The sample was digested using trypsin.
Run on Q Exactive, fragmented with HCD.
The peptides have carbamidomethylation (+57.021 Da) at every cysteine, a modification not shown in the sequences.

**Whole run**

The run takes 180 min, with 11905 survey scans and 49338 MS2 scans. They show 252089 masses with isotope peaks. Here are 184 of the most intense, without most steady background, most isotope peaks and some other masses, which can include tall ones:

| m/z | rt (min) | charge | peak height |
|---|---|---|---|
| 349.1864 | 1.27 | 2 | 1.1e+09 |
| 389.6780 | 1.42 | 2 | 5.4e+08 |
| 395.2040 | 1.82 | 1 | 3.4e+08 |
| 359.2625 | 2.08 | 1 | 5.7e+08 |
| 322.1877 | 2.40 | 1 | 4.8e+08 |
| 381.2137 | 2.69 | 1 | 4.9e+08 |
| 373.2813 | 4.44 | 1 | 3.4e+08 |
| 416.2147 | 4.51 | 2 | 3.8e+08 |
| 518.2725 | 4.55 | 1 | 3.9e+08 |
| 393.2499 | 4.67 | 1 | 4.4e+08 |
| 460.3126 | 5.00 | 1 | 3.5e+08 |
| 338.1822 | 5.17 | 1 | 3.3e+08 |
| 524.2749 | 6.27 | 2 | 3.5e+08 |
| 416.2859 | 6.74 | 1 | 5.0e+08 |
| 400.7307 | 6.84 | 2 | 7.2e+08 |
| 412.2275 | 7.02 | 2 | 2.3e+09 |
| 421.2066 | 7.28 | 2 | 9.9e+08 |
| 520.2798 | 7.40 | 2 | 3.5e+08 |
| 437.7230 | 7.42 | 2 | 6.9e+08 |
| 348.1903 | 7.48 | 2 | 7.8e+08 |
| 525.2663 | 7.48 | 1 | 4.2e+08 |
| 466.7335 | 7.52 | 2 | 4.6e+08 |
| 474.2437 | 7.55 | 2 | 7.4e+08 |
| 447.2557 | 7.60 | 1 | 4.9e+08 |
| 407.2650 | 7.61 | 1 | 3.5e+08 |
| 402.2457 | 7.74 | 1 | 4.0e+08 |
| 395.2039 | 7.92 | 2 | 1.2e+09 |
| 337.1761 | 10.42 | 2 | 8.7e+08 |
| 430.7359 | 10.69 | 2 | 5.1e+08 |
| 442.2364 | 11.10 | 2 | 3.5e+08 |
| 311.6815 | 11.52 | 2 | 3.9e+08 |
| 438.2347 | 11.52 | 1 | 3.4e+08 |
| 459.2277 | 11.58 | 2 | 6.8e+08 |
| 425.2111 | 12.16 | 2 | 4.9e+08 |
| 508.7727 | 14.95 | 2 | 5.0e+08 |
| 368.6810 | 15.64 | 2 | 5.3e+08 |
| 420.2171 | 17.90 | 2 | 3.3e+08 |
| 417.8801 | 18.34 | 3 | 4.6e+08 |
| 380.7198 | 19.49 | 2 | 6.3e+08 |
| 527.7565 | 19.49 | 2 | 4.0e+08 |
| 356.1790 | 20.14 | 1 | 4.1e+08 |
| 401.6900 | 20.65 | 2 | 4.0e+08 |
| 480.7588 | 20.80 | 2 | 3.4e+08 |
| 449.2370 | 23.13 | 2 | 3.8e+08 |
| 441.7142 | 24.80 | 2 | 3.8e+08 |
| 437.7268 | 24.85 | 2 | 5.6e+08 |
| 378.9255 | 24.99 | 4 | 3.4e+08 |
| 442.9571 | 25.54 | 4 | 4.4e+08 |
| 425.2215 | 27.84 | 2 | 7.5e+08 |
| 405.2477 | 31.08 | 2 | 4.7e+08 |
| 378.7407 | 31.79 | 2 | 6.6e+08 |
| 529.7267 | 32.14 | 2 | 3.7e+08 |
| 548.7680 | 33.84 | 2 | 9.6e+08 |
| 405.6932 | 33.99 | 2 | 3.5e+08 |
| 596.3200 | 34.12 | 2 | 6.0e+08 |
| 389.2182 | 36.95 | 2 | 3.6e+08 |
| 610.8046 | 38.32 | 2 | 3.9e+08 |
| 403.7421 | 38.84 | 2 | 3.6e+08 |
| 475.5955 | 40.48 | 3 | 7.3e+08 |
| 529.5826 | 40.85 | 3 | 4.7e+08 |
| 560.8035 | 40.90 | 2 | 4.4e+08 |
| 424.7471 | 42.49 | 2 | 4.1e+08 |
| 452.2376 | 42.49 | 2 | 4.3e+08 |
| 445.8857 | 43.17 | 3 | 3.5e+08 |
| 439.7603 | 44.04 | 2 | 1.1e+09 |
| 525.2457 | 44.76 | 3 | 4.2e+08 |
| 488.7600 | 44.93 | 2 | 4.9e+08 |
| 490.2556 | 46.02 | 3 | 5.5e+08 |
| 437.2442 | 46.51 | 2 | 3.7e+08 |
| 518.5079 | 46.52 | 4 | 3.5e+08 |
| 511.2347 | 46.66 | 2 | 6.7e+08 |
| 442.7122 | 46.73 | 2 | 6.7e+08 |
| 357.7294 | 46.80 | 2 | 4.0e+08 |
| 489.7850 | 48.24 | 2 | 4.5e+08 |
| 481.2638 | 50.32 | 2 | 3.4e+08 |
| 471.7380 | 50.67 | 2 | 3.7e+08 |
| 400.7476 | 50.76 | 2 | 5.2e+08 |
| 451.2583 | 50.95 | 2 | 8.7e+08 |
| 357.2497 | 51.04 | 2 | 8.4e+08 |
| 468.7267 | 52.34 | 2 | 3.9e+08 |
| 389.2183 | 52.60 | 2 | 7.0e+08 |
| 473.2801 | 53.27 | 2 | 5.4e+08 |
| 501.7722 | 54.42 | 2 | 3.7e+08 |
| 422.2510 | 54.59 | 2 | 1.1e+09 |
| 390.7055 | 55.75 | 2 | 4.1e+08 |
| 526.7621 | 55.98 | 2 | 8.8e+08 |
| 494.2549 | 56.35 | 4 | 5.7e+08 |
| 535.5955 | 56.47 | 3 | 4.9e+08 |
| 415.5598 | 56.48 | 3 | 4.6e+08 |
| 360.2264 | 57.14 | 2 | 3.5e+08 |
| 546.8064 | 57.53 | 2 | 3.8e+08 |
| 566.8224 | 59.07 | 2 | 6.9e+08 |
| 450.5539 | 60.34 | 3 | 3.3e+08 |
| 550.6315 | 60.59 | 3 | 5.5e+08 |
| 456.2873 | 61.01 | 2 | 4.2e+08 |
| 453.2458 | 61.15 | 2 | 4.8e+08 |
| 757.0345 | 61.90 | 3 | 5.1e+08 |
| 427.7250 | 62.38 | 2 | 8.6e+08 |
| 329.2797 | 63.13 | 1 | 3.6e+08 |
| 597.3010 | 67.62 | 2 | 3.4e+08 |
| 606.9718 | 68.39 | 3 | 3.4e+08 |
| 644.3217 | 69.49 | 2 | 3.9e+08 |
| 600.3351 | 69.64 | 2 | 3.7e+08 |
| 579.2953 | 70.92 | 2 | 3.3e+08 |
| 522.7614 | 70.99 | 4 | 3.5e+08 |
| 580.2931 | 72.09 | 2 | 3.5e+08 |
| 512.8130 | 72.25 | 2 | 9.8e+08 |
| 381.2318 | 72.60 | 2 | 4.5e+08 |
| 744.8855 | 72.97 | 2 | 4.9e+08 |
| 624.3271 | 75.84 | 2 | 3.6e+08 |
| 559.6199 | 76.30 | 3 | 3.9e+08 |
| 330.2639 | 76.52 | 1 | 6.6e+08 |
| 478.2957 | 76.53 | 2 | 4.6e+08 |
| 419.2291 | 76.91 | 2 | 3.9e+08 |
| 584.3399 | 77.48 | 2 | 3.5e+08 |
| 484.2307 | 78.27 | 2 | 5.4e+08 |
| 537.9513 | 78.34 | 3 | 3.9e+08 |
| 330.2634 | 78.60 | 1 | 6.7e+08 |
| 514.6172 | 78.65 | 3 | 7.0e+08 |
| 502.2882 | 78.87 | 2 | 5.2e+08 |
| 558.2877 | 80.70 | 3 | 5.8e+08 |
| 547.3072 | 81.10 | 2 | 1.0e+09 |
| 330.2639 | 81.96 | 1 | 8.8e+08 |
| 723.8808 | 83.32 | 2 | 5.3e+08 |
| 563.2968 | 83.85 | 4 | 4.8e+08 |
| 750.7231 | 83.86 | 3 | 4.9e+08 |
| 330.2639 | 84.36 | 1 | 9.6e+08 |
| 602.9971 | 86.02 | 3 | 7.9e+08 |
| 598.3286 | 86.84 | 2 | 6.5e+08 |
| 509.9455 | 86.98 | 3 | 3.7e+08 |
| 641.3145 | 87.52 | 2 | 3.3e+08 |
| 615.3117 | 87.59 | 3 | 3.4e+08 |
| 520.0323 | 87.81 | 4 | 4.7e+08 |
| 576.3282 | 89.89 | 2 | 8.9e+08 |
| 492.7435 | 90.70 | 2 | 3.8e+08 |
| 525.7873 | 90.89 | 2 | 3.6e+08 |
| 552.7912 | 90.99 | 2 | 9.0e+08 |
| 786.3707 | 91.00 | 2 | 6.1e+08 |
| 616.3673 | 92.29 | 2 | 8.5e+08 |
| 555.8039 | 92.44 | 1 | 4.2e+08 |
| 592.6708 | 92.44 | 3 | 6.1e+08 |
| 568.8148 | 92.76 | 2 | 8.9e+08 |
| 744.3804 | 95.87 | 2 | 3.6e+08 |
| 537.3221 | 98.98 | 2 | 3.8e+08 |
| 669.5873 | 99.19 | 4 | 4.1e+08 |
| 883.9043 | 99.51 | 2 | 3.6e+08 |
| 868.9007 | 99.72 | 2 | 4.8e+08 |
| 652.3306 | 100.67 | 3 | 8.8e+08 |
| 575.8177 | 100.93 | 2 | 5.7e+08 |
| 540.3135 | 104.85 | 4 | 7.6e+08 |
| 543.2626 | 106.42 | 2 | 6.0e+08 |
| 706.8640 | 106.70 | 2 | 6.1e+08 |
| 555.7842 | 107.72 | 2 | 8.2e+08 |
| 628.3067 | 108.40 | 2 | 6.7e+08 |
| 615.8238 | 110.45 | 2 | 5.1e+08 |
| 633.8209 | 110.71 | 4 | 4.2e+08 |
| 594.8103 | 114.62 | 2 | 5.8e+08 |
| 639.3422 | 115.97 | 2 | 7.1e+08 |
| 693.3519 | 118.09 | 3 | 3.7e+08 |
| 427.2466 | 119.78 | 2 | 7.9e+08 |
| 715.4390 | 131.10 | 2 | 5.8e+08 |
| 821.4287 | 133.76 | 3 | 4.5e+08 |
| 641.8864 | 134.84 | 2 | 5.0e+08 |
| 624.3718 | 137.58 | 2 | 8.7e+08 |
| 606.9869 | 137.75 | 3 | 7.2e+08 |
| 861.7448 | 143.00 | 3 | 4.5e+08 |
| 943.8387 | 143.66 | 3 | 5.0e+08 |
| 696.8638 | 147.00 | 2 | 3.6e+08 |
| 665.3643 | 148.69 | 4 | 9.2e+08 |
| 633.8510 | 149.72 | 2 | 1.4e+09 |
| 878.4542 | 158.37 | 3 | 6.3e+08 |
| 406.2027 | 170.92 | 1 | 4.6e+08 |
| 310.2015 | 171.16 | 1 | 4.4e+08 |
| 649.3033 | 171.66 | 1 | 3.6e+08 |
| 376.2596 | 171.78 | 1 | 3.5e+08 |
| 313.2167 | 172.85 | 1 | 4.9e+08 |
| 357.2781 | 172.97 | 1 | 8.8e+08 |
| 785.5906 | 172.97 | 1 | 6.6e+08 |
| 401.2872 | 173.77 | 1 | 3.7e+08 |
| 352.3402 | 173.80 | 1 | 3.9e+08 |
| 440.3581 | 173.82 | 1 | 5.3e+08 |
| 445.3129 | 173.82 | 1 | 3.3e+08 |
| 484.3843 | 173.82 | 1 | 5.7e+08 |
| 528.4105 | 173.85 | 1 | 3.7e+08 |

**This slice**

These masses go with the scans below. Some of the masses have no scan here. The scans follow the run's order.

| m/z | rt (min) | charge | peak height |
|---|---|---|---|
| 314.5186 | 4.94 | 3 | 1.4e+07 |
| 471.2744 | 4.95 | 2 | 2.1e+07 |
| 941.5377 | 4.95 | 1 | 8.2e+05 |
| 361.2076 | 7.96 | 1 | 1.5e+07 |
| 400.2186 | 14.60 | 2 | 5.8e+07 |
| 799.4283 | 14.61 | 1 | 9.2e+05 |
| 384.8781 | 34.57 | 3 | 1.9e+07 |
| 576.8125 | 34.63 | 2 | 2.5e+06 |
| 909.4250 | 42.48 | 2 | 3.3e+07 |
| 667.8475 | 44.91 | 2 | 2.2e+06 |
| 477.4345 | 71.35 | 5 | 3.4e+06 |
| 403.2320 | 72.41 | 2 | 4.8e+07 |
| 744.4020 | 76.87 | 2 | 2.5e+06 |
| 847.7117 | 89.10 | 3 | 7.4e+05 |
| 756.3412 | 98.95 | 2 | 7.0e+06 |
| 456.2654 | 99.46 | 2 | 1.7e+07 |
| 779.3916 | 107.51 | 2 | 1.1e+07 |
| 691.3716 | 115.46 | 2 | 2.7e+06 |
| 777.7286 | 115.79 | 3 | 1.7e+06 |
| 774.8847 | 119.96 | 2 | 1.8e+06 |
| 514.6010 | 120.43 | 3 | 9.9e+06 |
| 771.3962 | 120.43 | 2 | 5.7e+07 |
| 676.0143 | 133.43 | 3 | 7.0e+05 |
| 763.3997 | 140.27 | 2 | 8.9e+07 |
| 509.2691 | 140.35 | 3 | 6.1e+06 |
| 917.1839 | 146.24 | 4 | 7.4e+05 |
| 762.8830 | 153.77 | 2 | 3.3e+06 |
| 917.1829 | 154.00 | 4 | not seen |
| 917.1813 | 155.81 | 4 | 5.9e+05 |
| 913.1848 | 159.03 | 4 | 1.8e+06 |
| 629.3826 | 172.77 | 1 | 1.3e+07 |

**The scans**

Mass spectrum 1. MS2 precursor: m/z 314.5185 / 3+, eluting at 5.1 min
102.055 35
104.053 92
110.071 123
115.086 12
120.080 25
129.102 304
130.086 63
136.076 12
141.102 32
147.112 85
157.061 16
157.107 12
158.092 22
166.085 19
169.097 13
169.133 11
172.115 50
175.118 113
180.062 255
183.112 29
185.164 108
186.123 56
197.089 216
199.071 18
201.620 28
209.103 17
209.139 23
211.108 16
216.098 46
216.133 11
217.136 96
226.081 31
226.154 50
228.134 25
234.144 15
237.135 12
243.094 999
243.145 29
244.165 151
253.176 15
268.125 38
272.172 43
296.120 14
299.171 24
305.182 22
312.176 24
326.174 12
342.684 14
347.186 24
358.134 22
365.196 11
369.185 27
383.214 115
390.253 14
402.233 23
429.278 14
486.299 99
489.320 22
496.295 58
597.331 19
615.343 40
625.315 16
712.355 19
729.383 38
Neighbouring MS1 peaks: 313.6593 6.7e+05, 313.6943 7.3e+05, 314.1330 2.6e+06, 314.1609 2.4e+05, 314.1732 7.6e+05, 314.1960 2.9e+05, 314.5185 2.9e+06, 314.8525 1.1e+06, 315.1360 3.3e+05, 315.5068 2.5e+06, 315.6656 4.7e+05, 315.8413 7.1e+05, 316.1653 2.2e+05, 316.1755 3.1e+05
Rank 1: VINEGGKPK (high)
Matched peaks:
147.112 → y1 +K
244.165 → y2 +P
429.278 → y4 +GK
486.299 → y5 +G
615.343 → y6 +E
729.383 → y7 +N
365.196 → y7(2+)
129.102 → y1-H2O
130.086 → y1-NH3
226.154 → y2-H2O
597.331 → y6-H2O
299.171 → y6-H2O(2+)
712.355 → y7-NH3
185.164 → a2
102.055 → imm. E

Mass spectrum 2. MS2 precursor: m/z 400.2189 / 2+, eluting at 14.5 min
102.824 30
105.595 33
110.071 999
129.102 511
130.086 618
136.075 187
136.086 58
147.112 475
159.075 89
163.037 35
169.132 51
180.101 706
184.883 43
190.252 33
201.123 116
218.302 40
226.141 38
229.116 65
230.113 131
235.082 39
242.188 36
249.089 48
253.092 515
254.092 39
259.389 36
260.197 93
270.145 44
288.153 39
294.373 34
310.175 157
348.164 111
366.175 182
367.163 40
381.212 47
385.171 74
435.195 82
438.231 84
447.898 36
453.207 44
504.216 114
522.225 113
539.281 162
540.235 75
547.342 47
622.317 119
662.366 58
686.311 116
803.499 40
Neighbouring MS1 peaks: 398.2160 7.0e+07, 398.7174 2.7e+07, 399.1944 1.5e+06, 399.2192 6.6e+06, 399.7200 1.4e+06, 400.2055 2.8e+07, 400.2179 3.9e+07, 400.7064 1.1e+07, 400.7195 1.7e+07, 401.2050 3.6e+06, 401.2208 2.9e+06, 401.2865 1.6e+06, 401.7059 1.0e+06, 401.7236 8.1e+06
Rank 1: HDISSLK (high)
Matched peaks:
147.112 → y1 +K
260.197 → y2 +L
547.342 → y5 +ISS
662.366 → y6 +D
253.092 → b2 +HD
366.175 → b3 +I
453.207 → b4 +S
540.235 → b5 +S
129.102 → y1-H2O
130.086 → y1-NH3
235.082 → b2-H2O
348.164 → b3-H2O
435.195 → b4-H2O
522.225 → b5-H2O
201.123 → internal IS
229.116 → internal DI
270.145 → internal ISS-H2O
288.153 → internal ISS
110.071 → imm. H

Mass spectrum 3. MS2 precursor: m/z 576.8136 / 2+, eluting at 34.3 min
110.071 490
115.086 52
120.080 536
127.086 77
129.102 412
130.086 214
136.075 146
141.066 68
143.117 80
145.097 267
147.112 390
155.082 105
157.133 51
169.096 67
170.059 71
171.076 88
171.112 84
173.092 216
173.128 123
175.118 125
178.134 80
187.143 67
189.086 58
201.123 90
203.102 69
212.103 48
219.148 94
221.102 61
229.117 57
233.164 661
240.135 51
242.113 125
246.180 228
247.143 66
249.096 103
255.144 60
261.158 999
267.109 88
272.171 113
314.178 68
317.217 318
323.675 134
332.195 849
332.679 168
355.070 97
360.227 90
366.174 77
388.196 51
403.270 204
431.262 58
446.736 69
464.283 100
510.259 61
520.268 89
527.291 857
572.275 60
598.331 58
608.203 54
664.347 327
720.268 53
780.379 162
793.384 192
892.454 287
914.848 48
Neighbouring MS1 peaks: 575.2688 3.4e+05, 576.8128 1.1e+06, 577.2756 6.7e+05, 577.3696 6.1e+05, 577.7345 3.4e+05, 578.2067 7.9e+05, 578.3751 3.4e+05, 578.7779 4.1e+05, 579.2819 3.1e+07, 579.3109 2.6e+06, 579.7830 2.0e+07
Rank 1: IFVEHPGTPR (high)
Matched peaks:
175.118 → y1 +R
272.171 → y2 +P
527.291 → y5 +PGT
664.347 → y6 +H
332.679 → y6(2+)
793.384 → y7 +E
892.454 → y8 +V
446.736 → y8(2+)
520.268 → y9(2+) +F
261.158 → b2 +IF
360.227 → b3 +V
255.144 → y2-NH3
323.675 → y6-H2O(2+)
388.196 → y7-H2O(2+)
233.164 → a2
127.086 → internal PG-CO
155.082 → internal PG
201.123 → internal VE-CO
219.148 → internal FV-CO
229.117 → internal VE
247.143 → internal FV
249.096 → internal EH-H2O
267.109 → internal EH
366.174 → internal VEH
110.071 → imm. H
120.080 → imm. F

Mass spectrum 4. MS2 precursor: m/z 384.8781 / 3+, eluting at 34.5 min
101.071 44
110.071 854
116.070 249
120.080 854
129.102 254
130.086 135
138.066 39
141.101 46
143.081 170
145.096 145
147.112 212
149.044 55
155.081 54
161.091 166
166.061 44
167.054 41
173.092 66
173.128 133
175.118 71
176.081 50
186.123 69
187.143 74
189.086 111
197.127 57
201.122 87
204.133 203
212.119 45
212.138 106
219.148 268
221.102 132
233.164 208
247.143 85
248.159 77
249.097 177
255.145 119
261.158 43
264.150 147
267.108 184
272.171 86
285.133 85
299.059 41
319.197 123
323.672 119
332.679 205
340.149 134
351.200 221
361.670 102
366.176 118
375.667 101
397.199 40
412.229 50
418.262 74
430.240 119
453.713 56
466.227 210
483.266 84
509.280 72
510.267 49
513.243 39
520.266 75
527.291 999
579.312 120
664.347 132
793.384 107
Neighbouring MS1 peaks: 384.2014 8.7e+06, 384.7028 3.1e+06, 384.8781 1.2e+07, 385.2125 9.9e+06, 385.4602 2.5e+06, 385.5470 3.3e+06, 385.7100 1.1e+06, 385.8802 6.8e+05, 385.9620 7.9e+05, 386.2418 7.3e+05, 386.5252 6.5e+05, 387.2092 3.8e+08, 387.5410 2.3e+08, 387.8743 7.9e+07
Same neutral mass as scan 3, in a different charge state and at about the same time. Recurring here: that scan's b2, y1, y2, y5, y6, y6(2+), y7 and y9(2+).
Rank 1: IFVEHPGTPR (high)
Matched peaks:
175.118 → y1 +R
272.171 → y2 +P
430.240 → y4 +GT
527.291 → y5 +P
264.150 → y5(2+)
664.347 → y6 +H
332.679 → y6(2+)
793.384 → y7 +E
397.199 → y7(2+)
520.266 → y9(2+) +FV
261.158 → b2 +IF
255.145 → y2-NH3
412.229 → y4-H2O
509.280 → y5-H2O
510.267 → y5-NH3
323.672 → y6-H2O(2+)
233.164 → a2
155.081 → internal PG
219.148 → internal FV-CO
247.143 → internal FV
249.097 → internal EH-H2O
267.108 → internal EH
366.176 → internal VEH
513.243 → internal FVEH
110.071 → imm. H
120.080 → imm. F

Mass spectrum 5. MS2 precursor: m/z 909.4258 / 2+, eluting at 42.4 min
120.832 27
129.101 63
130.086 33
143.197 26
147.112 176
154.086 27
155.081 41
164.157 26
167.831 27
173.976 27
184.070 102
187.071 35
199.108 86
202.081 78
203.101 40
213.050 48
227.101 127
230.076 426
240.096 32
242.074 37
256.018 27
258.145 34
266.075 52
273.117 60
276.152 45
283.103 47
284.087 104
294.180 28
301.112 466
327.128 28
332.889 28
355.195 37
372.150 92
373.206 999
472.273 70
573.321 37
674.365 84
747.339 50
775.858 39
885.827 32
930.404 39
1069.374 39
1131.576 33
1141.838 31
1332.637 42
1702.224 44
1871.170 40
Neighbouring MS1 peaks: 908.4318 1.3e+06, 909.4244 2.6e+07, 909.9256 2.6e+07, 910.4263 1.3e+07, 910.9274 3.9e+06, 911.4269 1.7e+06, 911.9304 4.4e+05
Rank 1: NDAANSNTDIQTTVPEK (high)
Matched peaks:
147.112 → y1 +K
276.152 → y2 +E
373.206 → y3 +P
472.273 → y4 +V
573.321 → y5 +T
674.365 → y6 +T
1131.576 → y10
230.076 → b2 +ND
301.112 → b3 +A
372.150 → b4 +A
129.101 → y1-H2O
130.086 → y1-NH3
258.145 → y2-H2O
355.195 → y3-H2O
213.050 → b2-NH3
283.103 → b3-H2O
284.087 → b3-NH3
202.081 → a2
273.117 → a3
187.071 → internal DA
199.108 → internal PE-CO
203.101 → internal TT
227.101 → internal PE

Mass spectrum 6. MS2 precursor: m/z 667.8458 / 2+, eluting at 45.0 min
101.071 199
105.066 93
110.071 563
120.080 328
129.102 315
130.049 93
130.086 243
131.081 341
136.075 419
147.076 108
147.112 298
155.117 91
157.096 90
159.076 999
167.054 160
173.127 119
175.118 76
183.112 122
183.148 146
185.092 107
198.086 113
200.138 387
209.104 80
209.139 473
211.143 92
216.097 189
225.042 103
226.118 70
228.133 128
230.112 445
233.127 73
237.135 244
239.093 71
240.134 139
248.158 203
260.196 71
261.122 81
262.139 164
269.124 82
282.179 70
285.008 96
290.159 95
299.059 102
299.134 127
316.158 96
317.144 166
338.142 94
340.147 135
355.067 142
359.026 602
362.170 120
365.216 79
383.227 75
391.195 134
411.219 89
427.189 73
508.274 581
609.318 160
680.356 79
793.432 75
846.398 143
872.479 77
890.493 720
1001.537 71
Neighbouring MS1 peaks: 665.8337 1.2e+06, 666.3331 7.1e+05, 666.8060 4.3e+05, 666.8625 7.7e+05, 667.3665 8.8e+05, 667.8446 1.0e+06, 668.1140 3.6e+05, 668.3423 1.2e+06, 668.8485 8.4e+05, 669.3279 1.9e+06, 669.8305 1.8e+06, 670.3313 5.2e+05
Rank 1: SAASQPIATPYTK (high)
Matched peaks:
147.112 → y1 +K
248.158 → y2 +T
411.219 → y3 +Y
508.274 → y4 +P
609.318 → y5 +T
680.356 → y6 +A
793.432 → y7 +I
890.493 → y8 +P
159.076 → b2 +SA
230.112 → b3 +A
317.144 → b4 +S
129.102 → y1-H2O
130.086 → y1-NH3
872.479 → y8-H2O
299.134 → b4-H2O
427.189 → b5-H2O
131.081 → a2
183.148 → internal PI-CO
198.086 → internal SQ-H2O
211.143 → internal PI
216.097 → internal SQ
226.118 → internal QP
233.127 → internal PY-CO
261.122 → internal PY
282.179 → internal PIA
362.170 → internal TPY
383.227 → internal PIAT
101.071 → imm. Q
136.075 → imm. Y

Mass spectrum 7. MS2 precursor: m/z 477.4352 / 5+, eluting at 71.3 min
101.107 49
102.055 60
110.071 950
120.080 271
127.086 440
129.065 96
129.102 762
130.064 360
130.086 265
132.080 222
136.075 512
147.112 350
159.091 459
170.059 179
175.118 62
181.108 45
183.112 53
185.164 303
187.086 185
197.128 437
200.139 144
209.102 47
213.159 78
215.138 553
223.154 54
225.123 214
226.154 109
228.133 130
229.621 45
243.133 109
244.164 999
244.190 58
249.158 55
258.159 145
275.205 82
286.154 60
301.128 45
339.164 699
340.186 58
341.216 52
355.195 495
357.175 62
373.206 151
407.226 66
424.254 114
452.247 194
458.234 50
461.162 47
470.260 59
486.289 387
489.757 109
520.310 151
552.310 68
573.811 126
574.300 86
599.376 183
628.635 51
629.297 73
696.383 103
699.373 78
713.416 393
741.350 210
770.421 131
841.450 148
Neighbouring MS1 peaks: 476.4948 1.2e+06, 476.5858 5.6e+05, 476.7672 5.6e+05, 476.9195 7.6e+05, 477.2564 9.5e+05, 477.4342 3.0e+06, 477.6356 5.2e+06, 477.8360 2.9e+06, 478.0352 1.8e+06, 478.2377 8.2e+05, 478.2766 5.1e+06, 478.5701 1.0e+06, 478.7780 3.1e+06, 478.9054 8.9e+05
Rank 1: VWTNCYHIYPAHAAFGGYKK (fairly high)
Matched peaks:
147.112 → y1 +K
275.205 → y2 +K
552.310 → y5 +GGY
699.373 → y6 +F
770.421 → y7 +A
841.450 → y8 +A
489.757 → y9(2+) +H
573.811 → y11(2+) +PA
286.154 → b2 +VW
129.102 → y1-H2O
130.086 → y1-NH3
258.159 → a2
101.107 → imm. K
110.071 → imm. H
120.080 → imm. F
136.075 → imm. Y
159.091 → imm. W

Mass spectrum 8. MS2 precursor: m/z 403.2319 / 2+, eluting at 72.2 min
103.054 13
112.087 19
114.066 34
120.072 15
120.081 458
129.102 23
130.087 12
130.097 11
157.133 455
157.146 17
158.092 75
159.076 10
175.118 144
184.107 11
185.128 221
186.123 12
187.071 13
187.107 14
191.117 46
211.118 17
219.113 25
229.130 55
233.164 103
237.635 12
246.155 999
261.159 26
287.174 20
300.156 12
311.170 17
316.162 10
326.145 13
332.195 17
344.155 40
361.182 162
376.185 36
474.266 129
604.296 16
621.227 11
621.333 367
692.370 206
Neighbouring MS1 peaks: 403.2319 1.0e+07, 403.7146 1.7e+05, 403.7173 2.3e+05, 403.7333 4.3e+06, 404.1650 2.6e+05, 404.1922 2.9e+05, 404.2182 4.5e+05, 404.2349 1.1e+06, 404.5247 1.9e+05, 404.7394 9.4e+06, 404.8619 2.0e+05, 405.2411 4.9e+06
Rank 1: IAFEGIR (low)
Matched peaks:
175.118 → y1 +R
474.266 → y4 +EGI
237.635 → y4(2+)
621.333 → y5 +F
311.170 → y5(2+)
692.370 → y6 +A
185.128 → b2 +IA
332.195 → b3 +F
158.092 → y1-NH3
157.133 → a2
159.076 → internal EG-CO
187.071 → internal EG
191.117 → internal AF-CO
219.113 → internal AF
300.156 → internal EGI
112.087 → imm. R-NH3
120.081 → imm. F

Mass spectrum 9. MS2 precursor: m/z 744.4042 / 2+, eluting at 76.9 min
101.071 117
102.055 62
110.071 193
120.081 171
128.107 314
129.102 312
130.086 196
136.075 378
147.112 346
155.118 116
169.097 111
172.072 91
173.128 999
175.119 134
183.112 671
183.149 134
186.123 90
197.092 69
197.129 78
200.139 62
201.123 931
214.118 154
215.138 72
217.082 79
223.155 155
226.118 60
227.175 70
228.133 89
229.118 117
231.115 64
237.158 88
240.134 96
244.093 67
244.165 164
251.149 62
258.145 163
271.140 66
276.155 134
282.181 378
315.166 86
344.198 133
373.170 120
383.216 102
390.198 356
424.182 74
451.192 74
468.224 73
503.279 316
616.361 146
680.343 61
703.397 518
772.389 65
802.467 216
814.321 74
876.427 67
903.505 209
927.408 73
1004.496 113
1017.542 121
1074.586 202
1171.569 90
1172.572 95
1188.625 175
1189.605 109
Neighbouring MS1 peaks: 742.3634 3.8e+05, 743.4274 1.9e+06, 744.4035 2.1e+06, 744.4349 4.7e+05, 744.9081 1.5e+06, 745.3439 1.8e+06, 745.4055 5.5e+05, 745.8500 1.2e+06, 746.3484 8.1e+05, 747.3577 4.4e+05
Rank 1: VTVNGNTVSLLNEK (high)
Matched peaks:
147.112 → y1 +K
276.155 → y2 +E
390.198 → y3 +N
503.279 → y4 +L
616.361 → y5 +L
703.397 → y6 +S
802.467 → y7 +V
903.505 → y8 +T
1017.542 → y9 +N
1074.586 → y10 +G
1188.625 → y11 +N
201.123 → b2 +VT
129.102 → y1-H2O
130.086 → y1-NH3
258.145 → y2-H2O
373.170 → y3-NH3
183.112 → b2-H2O
282.181 → b3-H2O
173.128 → a2
172.072 → internal NG
186.123 → internal VN-CO
200.139 → internal LN-CO
214.118 → internal VN
227.175 → internal LL
228.133 → internal LN
244.093 → internal NE
271.140 → internal VNG
315.166 → internal TVN
102.055 → imm. E

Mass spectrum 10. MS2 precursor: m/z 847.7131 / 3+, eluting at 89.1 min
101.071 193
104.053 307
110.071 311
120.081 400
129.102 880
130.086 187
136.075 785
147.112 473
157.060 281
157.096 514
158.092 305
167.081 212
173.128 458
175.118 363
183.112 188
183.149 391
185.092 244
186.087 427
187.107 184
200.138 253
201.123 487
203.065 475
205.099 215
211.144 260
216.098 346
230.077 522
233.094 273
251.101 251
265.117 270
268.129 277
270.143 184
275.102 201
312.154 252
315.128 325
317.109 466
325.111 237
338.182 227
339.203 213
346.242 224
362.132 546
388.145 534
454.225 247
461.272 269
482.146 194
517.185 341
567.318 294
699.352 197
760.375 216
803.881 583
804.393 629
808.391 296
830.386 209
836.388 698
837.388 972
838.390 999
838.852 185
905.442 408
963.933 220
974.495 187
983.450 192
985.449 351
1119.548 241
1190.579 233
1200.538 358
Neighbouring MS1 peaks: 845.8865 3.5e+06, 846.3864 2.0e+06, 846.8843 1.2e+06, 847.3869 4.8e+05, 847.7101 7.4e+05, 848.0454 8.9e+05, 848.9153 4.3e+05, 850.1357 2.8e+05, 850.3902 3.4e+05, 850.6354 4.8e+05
Rank 1: SDNAEVTMSPSTMADVTDVEDAKK (fairly high)
Matched peaks:
147.112 → y1 +K
346.242 → y3 +AK
461.272 → y4 +D
905.442 → y8
1119.548 → y10 +DV
1190.579 → y11 +A
803.881 → y15(2+)
203.065 → b2 +SD
317.109 → b3 +N
388.145 → b4 +A
517.185 → b5 +E
129.102 → y1-H2O
130.086 → y1-NH3
838.390 → y16-H2O(2+)
315.128 → internal NAE
104.053 → imm. M

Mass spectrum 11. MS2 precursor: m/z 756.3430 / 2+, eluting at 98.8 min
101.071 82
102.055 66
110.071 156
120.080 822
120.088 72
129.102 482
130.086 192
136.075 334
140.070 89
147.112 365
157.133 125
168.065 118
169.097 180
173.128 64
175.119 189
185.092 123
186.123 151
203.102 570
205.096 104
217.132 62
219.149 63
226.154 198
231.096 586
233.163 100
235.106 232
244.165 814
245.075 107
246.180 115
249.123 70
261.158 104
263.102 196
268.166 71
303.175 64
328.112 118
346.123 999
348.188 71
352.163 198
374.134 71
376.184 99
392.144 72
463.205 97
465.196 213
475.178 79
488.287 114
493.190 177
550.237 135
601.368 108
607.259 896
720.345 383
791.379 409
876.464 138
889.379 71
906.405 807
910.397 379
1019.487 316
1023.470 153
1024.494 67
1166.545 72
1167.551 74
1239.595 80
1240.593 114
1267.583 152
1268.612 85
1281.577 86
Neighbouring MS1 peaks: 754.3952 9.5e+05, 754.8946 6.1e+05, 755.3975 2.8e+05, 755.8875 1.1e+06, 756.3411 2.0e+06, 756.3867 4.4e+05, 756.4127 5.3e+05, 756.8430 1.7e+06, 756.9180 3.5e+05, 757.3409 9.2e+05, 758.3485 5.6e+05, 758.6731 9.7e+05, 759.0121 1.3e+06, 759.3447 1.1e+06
Rank 1: TEDFIDALGSCQR (high)
Matched peaks:
175.119 → y1 +R
303.175 → y2 +Q
463.205 → y3 +C
550.237 → y4 +S
607.259 → y5 +G
720.345 → y6 +L
791.379 → y7 +A
906.405 → y8 +D
1019.487 → y9 +I
1281.577 → y11 +DF
231.096 → b2 +TE
346.123 → b3 +D
493.190 → b4 +F
352.163 → y6-NH3(2+)
889.379 → y8-NH3
328.112 → b3-H2O
475.178 → b4-H2O
203.102 → a2
465.196 → a4
233.163 → internal FI-CO
235.106 → internal DF-CO
245.075 → internal ED
261.158 → internal FI
263.102 → internal DF
374.134 → internal EDF-H2O
376.184 → internal DFI
392.144 → internal EDF
101.071 → imm. Q
102.055 → imm. E
120.080 → imm. F

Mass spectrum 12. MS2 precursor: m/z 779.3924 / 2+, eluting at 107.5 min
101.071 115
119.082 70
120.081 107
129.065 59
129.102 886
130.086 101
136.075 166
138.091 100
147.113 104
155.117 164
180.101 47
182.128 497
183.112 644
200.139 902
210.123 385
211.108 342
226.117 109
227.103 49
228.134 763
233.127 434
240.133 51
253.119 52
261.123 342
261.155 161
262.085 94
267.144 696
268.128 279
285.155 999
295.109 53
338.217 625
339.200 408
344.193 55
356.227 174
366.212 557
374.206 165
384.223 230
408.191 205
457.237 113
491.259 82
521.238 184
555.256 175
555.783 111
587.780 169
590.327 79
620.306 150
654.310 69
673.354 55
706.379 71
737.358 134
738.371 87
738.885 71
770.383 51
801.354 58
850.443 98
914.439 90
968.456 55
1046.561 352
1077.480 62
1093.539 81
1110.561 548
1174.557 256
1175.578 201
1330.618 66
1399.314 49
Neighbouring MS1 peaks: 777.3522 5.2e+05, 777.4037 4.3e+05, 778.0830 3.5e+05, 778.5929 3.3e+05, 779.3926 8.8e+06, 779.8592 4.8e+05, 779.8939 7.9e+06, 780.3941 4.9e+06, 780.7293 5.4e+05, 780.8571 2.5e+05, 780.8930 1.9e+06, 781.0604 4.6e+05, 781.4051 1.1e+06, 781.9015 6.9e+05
Rank 1: QVGVPYIM(+15.99)VFM(+15.99)NK (high)
Matched peaks:
147.113 → y1 +K
261.155 → y2 +N
408.191 → y3 +M(+15.99)
555.256 → y4 +F
801.354 → y6 +M(+15.99)V
914.439 → y7 +I
1174.557 → y9 +PY
587.780 → y9(2+)
228.134 → b2 +QV
285.155 → b3 +G
384.223 → b4 +V
129.102 → y1-H2O
130.086 → y1-NH3
344.193 → y3-CH4SO
491.259 → y4-CH4SO
590.327 → y5-CH4SO
737.358 → y6-CH4SO
850.443 → y7-CH4SO
1110.561 → y9-CH4SO
555.783 → y9-CH4SO(2+)
210.123 → b2-H2O
211.108 → b2-NH3
267.144 → b3-H2O
268.128 → b3-NH3
366.212 → b4-H2O
101.071 → a1
200.139 → a2
356.227 → a4
770.383 → precursor-H2O(2+)
233.127 → internal PY-CO
261.123 → internal PY
262.085 → internal M(+15.99)N
295.109 → internal FM(+15.99)
374.206 → internal PYI
521.238 → internal PYIM(+15.99)
620.306 → internal PYIM(+15.99)V
120.081 → imm. F
136.075 → imm. Y

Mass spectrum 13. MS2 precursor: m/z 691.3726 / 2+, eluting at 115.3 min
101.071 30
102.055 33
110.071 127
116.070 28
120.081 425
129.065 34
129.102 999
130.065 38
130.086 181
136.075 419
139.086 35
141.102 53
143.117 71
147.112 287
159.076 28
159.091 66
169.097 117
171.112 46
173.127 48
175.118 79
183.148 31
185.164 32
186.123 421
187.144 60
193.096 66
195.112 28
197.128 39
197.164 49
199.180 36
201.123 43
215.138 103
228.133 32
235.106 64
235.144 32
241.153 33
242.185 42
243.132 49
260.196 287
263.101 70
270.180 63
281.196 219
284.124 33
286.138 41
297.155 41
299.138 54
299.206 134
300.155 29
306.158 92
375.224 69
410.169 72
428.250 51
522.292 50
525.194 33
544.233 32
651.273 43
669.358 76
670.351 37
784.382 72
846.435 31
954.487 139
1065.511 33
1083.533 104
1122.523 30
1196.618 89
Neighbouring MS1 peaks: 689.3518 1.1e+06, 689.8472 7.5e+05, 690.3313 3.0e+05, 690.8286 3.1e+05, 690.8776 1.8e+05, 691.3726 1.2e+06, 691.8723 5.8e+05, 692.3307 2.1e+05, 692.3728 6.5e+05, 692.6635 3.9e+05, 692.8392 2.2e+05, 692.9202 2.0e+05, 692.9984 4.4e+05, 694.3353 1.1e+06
Rank 1: unassigned

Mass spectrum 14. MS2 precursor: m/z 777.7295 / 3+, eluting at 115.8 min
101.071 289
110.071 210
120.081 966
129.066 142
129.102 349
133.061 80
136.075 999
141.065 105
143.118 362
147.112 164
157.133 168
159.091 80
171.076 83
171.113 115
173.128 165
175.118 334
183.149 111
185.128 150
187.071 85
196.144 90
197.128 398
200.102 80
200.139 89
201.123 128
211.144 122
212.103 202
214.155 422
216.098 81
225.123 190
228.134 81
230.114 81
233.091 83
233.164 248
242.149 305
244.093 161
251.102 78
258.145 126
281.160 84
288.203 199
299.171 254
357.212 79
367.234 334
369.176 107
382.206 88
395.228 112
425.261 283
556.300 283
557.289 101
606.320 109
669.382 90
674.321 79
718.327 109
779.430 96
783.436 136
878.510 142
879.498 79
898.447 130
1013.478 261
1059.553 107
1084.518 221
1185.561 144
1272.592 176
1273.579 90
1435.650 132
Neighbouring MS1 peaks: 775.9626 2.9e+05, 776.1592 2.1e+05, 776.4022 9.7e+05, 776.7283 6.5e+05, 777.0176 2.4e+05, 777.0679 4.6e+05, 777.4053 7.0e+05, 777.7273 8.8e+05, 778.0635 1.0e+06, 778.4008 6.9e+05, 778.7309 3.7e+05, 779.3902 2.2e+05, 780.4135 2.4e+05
Rank 1: QLGIQTVGVYSTADDNLMHLR (high)
Matched peaks:
175.118 → y1 +R
288.203 → y2 +L
425.261 → y3 +H
556.300 → y4 +M
669.382 → y5 +L
783.436 → y6 +N
898.447 → y7 +D
1013.478 → y8 +D
1084.518 → y9 +A
1185.561 → y10 +T
1272.592 → y11 +S
1435.650 → y12 +Y
718.327 → y12(2+)
242.149 → b2 +QL
299.171 → b3 +G
225.123 → b2-NH3
281.160 → b3-H2O
395.228 → b4-NH3
779.430 → b8-H2O
878.510 → b9-H2O
879.498 → b9-NH3
101.071 → a1
214.155 → a2
143.118 → internal LG-CO
171.113 → internal LG
173.128 → internal TV-CO
187.071 → internal AD
200.139 → internal NL-CO
201.123 → internal TV
212.103 → internal QT-H2O
228.134 → internal NL
230.114 → internal QT
233.091 → internal YS-H2O
251.102 → internal YS
258.145 → internal TVG
357.212 → internal TVGV
110.071 → imm. H
136.075 → imm. Y

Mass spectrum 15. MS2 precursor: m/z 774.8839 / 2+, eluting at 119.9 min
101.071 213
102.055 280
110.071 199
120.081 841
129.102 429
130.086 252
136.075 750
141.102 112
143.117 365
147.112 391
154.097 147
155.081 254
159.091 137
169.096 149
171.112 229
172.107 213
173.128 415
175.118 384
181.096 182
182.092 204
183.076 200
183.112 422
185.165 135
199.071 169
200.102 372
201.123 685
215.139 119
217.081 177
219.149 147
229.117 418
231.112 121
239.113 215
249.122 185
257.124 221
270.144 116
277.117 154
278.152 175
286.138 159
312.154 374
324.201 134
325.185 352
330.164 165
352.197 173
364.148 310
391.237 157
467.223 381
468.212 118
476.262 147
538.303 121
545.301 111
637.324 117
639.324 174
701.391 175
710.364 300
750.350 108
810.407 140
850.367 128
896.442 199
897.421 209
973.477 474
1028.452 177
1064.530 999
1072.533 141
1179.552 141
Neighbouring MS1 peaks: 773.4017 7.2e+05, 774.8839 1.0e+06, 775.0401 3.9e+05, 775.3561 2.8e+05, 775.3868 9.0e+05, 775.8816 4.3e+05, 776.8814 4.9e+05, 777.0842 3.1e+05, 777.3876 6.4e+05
Rank 1: QAGIDPAWAYGIMR (high)
Matched peaks:
175.118 → y1 +R
476.262 → y4 +GIM
639.324 → y5 +Y
710.364 → y6 +A
896.442 → y7 +W
1064.530 → y9 +PA
1179.552 → y10 +D
200.102 → b2 +QA
257.124 → b3 +G
182.092 → b2-H2O
183.076 → b2-NH3
239.113 → b3-H2O
352.197 → b4-H2O
467.223 → b5-H2O
101.071 → a1
172.107 → a2
286.138 → internal GID
136.075 → imm. Y
159.091 → imm. W

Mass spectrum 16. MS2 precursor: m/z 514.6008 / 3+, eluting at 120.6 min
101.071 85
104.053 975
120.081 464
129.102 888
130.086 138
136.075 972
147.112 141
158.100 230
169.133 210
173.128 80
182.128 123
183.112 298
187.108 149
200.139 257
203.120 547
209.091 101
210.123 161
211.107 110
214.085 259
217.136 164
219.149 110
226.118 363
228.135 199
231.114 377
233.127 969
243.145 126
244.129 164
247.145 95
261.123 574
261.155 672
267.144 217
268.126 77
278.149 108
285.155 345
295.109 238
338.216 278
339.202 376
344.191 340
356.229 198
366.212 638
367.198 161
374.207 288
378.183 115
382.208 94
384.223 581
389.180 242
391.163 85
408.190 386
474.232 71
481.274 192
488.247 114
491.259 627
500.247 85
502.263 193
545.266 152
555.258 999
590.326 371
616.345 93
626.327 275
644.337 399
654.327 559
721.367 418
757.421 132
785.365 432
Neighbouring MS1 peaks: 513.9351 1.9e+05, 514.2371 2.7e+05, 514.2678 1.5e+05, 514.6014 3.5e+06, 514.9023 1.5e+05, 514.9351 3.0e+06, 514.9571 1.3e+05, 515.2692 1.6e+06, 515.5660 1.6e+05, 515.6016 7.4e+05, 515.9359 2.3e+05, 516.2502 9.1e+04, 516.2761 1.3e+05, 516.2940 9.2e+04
Against scan 12, this peptide measures about 15.99 Da lighter. Shared peaks include that scan's b2, b3, b4, y1, y2, y3 and y4. Shifted by that mass: that scan's y6 to 785.365.
Rank 1: QVGVPYIMVFM(+15.99)NK (high)
Matched peaks:
147.112 → y1 +K
261.155 → y2 +N
408.190 → y3 +M(+15.99)
555.258 → y4 +F
654.327 → y5 +V
785.365 → y6 +M
228.135 → b2 +QV
285.155 → b3 +G
384.223 → b4 +V
481.274 → b5 +P
644.337 → b6 +Y
757.421 → b7 +I
129.102 → y1-H2O
130.086 → y1-NH3
243.145 → y2-H2O
244.129 → y2-NH3
344.191 → y3-CH4SO
391.163 → y3-NH3
491.259 → y4-CH4SO
590.326 → y5-CH4SO
721.367 → y6-CH4SO
210.123 → b2-H2O
211.107 → b2-NH3
267.144 → b3-H2O
268.126 → b3-NH3
366.212 → b4-H2O
367.198 → b4-NH3
626.327 → b6-H2O
101.071 → a1
200.139 → a2
356.229 → a4
616.345 → a6
203.120 → internal MV-CO
219.149 → internal VF-CO
231.114 → internal MV
233.127 → internal PY-CO
247.145 → internal VF
261.123 → internal PY
295.109 → internal FM(+15.99)
374.207 → internal PYI
378.183 → internal MVF
104.053 → imm. M
120.081 → imm. F
136.075 → imm. Y

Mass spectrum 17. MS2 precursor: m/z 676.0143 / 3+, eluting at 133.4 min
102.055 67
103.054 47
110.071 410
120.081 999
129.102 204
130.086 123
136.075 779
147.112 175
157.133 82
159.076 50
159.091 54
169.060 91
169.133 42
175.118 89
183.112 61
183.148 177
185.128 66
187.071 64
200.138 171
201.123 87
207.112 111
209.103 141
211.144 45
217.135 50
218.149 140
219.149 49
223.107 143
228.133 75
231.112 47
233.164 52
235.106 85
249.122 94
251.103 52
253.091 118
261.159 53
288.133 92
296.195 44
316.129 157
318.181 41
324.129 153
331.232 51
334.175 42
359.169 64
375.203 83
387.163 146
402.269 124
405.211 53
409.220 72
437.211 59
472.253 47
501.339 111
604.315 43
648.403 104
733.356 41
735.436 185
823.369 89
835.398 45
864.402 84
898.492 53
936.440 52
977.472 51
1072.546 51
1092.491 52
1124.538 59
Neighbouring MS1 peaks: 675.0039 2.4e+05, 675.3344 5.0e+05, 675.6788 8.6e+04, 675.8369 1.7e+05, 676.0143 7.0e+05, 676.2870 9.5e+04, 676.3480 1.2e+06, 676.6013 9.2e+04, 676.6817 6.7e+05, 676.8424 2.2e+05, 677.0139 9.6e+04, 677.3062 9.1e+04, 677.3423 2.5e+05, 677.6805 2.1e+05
Rank 1: EGFAIAHDISSYSFVALAK (high)
Matched peaks:
147.112 → y1 +K
218.149 → y2 +A
331.232 → y3 +L
402.269 → y4 +A
501.339 → y5 +V
648.403 → y6 +F
735.436 → y7 +S
898.492 → y8 +Y
187.071 → b2 +EG
129.102 → y1-H2O
130.086 → y1-NH3
200.138 → y2-H2O
201.123 → y2-NH3
169.060 → b2-H2O
316.129 → b3-H2O
387.163 → b4-H2O
823.369 → b8-H2O
102.055 → a1
159.076 → a2
157.133 → internal AI-CO
185.128 → internal AI
207.112 → internal SF-CO
209.103 → internal AH
223.107 → internal SY-CO
235.106 → internal SF
251.103 → internal SY
253.091 → internal HD
318.181 → internal FVA
324.129 → internal AHD
334.175 → internal SFV
405.211 → internal SFVA
437.211 → internal IAHD
110.071 → imm. H
120.081 → imm. F
136.075 → imm. Y

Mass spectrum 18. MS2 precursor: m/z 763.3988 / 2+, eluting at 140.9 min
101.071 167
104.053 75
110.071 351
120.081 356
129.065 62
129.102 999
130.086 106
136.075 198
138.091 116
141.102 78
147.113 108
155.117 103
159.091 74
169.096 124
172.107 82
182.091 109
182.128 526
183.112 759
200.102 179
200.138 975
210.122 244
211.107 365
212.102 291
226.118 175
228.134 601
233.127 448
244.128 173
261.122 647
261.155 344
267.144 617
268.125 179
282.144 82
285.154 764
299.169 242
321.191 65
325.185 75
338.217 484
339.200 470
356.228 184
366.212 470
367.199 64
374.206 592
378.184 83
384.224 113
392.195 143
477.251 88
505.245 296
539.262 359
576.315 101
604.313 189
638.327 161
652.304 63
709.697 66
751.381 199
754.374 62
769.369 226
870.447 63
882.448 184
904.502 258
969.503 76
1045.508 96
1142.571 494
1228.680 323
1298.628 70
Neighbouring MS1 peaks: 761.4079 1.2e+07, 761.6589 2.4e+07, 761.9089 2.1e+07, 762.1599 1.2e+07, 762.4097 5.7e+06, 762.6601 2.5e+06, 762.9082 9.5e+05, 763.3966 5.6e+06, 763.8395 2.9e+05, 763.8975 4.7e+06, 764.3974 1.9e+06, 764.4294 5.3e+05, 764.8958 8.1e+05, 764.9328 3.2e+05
Against scan 16, the neutral mass is about 16.00 Da lighter. Recurring here: scan 16's b2, b3, b4, y1 and y2. Moved by the same mass: scan 16's y3 to 392.195, y4 to 539.262, y5 to 638.327, y6 to 769.369.
Rank 1: QVGVPYIMVFMNK (high)
Matched peaks:
147.113 → y1 +K
261.155 → y2 +N
392.195 → y3 +M
539.262 → y4 +F
638.327 → y5 +V
769.369 → y6 +M
882.448 → y7 +I
1045.508 → y8 +Y
1142.571 → y9 +P
228.134 → b2 +QV
285.154 → b3 +G
384.224 → b4 +V
129.102 → y1-H2O
130.086 → y1-NH3
244.128 → y2-NH3
210.122 → b2-H2O
211.107 → b2-NH3
267.144 → b3-H2O
268.125 → b3-NH3
366.212 → b4-H2O
367.199 → b4-NH3
870.447 → b8-H2O
101.071 → a1
200.138 → a2
356.228 → a4
233.127 → internal PY-CO
261.122 → internal PY
374.206 → internal PYI
378.184 → internal MVF
505.245 → internal PYIM
604.313 → internal PYIMV
751.381 → internal PYIMVF
104.053 → imm. M
120.081 → imm. F
136.075 → imm. Y

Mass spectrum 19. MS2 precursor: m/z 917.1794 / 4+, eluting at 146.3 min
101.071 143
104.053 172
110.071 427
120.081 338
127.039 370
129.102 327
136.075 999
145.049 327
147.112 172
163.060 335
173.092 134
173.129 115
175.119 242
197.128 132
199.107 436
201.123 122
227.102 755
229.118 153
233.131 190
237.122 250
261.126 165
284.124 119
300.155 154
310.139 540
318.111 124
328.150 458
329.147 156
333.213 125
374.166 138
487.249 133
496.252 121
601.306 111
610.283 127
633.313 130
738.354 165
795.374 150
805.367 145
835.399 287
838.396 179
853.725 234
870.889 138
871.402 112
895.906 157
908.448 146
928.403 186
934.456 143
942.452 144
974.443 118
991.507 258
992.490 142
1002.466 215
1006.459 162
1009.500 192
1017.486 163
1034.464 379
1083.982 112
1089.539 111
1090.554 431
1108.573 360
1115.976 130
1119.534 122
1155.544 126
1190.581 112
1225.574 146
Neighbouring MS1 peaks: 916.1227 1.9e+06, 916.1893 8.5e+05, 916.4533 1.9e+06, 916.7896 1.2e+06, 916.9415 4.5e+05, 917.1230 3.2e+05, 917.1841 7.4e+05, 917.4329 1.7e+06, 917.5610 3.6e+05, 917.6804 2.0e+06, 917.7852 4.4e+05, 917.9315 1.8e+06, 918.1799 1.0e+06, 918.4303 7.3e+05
Rank 1: MGELGLHGITVPETYGGVDMGYVAHM(+15.99)VAMEEISR (low); alternatively MGELGLHGITVPETYGGVDM(+15.99)GYVAHMVAMEEISR (very low)
Matched peaks for the leading candidate:
175.119 → y1 +R
633.313 → y5
835.399 → y7 +AM
934.456 → y8 +V
1034.464 → y19(2+)
1115.976 → y20(2+) +Y
318.111 → b3 +MGE
601.306 → b6 +LGL
738.354 → b7 +H
795.374 → b8 +G
908.448 → b9 +I
1009.500 → b10 +T
1108.573 → b11 +V
487.249 → y4-NH3
374.166 → y6-NH3(2+)
1002.466 → y19-CH4SO(2+)
991.507 → b10-H2O
496.252 → b10-H2O(2+)
1090.554 → b11-H2O
300.155 → internal GEL
310.139 → internal PET-H2O
328.150 → internal PET
104.053 → imm. M
110.071 → imm. H
136.075 → imm. Y

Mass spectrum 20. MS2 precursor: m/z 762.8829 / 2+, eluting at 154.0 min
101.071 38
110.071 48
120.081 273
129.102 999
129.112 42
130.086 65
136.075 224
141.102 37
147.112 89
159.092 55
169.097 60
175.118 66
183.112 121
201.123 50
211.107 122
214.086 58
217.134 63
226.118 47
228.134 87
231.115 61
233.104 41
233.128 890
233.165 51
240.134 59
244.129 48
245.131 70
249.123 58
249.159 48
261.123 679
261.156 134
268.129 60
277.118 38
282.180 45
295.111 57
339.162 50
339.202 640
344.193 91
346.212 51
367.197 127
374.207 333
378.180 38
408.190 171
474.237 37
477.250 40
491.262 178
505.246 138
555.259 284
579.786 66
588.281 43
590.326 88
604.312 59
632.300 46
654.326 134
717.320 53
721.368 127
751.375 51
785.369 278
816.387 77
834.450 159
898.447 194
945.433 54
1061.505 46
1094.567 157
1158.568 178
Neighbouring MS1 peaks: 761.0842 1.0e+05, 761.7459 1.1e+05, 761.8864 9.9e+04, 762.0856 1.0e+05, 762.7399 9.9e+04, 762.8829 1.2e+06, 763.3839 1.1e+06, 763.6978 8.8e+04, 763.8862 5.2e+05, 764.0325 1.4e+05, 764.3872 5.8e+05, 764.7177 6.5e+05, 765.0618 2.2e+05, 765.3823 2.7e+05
Against scan 16, this peptide measures about 17.03 Da lighter. Recurring here: scan 16's y1, y2, y3, y4, y5 and y6. Moved by the same mass: that scan's b2 to 211.107, b3 to 268.129, b4 to 367.197.
Rank 1: (-17.03)-QVGVPYIMVFM(+15.99)NK (high)
Matched peaks:
147.112 → y1 +K
261.156 → y2 +N
408.190 → y3 +M(+15.99)
555.259 → y4 +F
654.326 → y5 +V
785.369 → y6 +M
898.447 → y7 +I
1061.505 → y8 +Y
1158.568 → y9 +P
579.786 → y9(2+)
211.107 → b2 +(-17.03)-QV
268.129 → b3 +G
367.197 → b4 +V
129.102 → y1-H2O
130.086 → y1-NH3
244.129 → y2-NH3
344.193 → y3-CH4SO
491.262 → y4-CH4SO
590.326 → y5-CH4SO
721.368 → y6-CH4SO
834.450 → y7-CH4SO
1094.567 → y9-CH4SO
183.112 → a2
240.134 → a3
339.202 → a4
374.207 → internal PYI
505.246 → internal PYIM
604.312 → internal PYIMV
101.071 → imm. Q
120.081 → imm. F
136.075 → imm. Y

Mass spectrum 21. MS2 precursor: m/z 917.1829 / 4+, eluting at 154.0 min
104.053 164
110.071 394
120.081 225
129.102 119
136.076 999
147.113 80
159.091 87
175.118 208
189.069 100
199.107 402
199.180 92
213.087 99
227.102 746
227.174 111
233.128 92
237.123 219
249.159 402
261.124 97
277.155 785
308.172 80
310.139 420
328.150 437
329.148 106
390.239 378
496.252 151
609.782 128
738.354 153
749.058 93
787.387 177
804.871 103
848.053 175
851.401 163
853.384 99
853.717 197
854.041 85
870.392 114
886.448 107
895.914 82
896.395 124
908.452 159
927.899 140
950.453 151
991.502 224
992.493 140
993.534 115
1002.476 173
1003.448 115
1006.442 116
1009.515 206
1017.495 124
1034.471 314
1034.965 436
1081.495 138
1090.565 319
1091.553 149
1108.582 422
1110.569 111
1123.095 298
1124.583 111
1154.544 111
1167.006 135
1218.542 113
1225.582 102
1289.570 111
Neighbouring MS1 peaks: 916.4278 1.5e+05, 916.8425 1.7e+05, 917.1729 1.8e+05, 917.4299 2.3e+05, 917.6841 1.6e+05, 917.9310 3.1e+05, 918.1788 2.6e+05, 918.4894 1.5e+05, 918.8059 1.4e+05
Rank 1: MGELGLHGITVPETYGGVDMGYVAHMVAM(+15.99)EEISR (fairly high)
Matched peaks:
175.118 → y1 +R
851.401 → y7
950.453 → y8 +V
1081.495 → y9 +M
1218.542 → y10 +H
609.782 → y10(2+)
804.871 → y14(2+)
870.392 → y15(2+) +M
927.899 → y16(2+) +D
1034.471 → y19(2+) +GGV
853.384 → y23(3+)
189.069 → b2 +MG
738.354 → b7
908.452 → b9 +GI
1009.515 → b10 +T
1108.582 → b11 +V
787.387 → y7-CH4SO
1017.495 → y9-CH4SO
895.914 → y16-CH4SO(2+)
991.502 → b10-H2O
496.252 → b10-H2O(2+)
1090.565 → b11-H2O
308.172 → internal GLH
310.139 → internal PET-H2O
328.150 → internal PET
104.053 → imm. M
110.071 → imm. H
136.076 → imm. Y
853.717 → y23(3+)+i
1034.965 → y19(2+)+i

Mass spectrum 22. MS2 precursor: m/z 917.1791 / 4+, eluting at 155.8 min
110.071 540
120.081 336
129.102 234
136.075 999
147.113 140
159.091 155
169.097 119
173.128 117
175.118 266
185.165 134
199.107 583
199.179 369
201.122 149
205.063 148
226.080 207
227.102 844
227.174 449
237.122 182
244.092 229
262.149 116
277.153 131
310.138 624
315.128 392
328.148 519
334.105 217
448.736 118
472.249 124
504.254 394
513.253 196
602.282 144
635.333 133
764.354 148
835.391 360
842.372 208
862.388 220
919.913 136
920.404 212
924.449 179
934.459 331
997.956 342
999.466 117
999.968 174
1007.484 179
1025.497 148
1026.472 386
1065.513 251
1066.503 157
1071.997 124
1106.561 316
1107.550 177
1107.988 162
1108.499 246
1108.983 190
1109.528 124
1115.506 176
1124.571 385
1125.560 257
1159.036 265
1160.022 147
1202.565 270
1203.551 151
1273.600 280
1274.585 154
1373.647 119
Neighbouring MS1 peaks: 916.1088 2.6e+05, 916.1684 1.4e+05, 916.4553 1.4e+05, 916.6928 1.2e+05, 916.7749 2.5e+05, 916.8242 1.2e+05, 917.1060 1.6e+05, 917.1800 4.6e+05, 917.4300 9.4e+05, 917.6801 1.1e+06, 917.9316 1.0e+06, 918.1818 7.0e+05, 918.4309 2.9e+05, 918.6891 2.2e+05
Rank 1: M(+15.99)GELGLHGITVPETYGGVDMGYVAHMVAMEEISR (high)
Matched peaks:
175.118 → y1 +R
262.149 → y2 +S
764.354 → y6
835.391 → y7 +A
934.459 → y8 +V
1065.513 → y9 +M
1202.565 → y10 +H
1273.600 → y11 +A
862.388 → y15(2+)
919.913 → y16(2+) +D
997.956 → y18(2+) +GV
1026.472 → y19(2+) +G
1107.988 → y20(2+) +Y
205.063 → b2 +M(+15.99)G
334.105 → b3 +E
924.449 → b9
1025.497 → b10 +T
513.253 → b10(2+)
1124.571 → b11 +V
1007.484 → b10-H2O
504.254 → b10-H2O(2+)
1106.561 → b11-H2O
173.128 → internal TV-CO
199.107 → internal PE-CO
201.122 → internal TV
227.102 → internal PE
310.138 → internal PET-H2O
328.148 → internal PET
110.071 → imm. H
136.075 → imm. Y
1108.499 → y20(2+)+i

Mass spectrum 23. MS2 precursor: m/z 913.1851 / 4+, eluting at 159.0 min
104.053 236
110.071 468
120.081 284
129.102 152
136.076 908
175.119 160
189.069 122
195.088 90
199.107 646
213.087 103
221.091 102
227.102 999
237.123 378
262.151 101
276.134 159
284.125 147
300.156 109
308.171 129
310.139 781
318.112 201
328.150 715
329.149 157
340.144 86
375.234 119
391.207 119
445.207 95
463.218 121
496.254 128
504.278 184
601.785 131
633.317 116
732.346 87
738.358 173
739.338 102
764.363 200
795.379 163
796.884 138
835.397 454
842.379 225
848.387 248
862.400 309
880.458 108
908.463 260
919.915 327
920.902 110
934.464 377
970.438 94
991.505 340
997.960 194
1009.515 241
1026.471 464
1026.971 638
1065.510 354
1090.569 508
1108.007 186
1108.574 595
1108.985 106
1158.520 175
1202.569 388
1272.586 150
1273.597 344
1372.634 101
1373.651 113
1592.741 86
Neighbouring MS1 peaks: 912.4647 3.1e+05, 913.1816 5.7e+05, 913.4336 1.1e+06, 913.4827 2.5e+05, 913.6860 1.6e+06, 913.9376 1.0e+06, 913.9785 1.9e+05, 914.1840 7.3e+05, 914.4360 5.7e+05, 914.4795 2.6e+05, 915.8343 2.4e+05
Relative to scan 22, this peptide measures about 15.98 Da lighter. The peaks in common include scan 22's y9, y10, y11, y15(2+), y16(2+), y18(2+), y19(2+) and y20(2+). Shifted by that mass: that scan's b9 to 908.463, b10 to 1009.515, b11 to 1108.574.
Rank 1: MGELGLHGITVPETYGGVDMGYVAHMVAMEEISR (high)
Matched peaks:
175.119 → y1 +R
262.151 → y2 +S
375.234 → y3 +I
504.278 → y4 +E
633.317 → y5 +E
764.363 → y6 +M
835.397 → y7 +A
934.464 → y8 +V
1065.510 → y9 +M
1202.569 → y10 +H
601.785 → y10(2+)
1273.597 → y11 +A
1592.741 → y14 +GYV
796.884 → y14(2+)
862.400 → y15(2+) +M
919.915 → y16(2+) +D
997.960 → y18(2+) +GV
1026.471 → y19(2+) +G
1108.007 → y20(2+) +Y
1158.520 → y21(2+) +T
189.069 → b2 +MG
318.112 → b3 +E
738.358 → b7
795.379 → b8 +G
908.463 → b9 +I
1009.515 → b10 +T
1108.574 → b11 +V
991.505 → b10-H2O
496.254 → b10-H2O(2+)
1090.569 → b11-H2O
195.088 → internal HG
199.107 → internal PE-CO
221.091 → internal YG
227.102 → internal PE
300.156 → internal GEL
308.171 → internal GLH
310.139 → internal PET-H2O
328.150 → internal PET
340.144 → internal AHM
104.053 → imm. M
110.071 → imm. H
136.076 → imm. Y
1026.971 → y19(2+)+i

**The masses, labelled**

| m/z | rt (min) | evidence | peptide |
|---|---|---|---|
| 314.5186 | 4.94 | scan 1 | VINEGGKPK |
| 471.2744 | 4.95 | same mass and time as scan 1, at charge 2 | VINEGGKPK |
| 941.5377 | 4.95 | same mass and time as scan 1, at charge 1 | VINEGGKPK |
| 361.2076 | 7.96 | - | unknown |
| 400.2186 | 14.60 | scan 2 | HDISSLK |
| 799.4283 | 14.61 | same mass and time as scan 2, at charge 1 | HDISSLK |
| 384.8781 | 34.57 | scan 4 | IFVEHPGTPR |
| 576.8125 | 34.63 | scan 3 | IFVEHPGTPR |
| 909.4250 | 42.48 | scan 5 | NDAANSNTDIQTTVPEK |
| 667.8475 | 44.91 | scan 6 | SAASQPIATPYTK |
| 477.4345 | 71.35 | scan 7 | VWTNCYHIYPAHAAFGGYKK |
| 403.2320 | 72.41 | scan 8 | IAFEGIR (only a guess) |
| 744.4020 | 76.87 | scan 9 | VTVNGNTVSLLNEK |
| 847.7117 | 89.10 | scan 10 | SDNAEVTMSPSTMADVTDVEDAKK |
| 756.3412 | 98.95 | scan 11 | TEDFIDALGSCQR |
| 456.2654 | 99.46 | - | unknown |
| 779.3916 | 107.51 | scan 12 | QVGVPYIM(+15.99)VFM(+15.99)NK |
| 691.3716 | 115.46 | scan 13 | unknown |
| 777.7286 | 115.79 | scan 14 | QLGIQTVGVYSTADDNLMHLR |
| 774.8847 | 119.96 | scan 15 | QAGIDPAWAYGIMR |
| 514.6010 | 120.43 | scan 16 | QVGVPYIMVFM(+15.99)NK |
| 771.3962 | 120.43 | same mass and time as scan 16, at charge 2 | QVGVPYIMVFM(+15.99)NK |
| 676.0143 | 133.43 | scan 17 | EGFAIAHDISSYSFVALAK |
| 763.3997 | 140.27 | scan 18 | QVGVPYIMVFMNK |
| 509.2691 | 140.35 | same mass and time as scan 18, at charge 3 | QVGVPYIMVFMNK |
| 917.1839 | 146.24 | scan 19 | MGELGLHGITVPETYGGVDMGYVAHM(+15.99)VAMEEISR (site uncertain) |
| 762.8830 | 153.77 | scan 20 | (-17.03)-QVGVPYIMVFM(+15.99)NK |
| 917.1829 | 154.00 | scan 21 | MGELGLHGITVPETYGGVDMGYVAHMVAM(+15.99)EEISR |
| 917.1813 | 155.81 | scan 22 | M(+15.99)GELGLHGITVPETYGGVDMGYVAHMVAMEEISR |
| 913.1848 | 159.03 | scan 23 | MGELGLHGITVPETYGGVDMGYVAHMVAMEEISR |
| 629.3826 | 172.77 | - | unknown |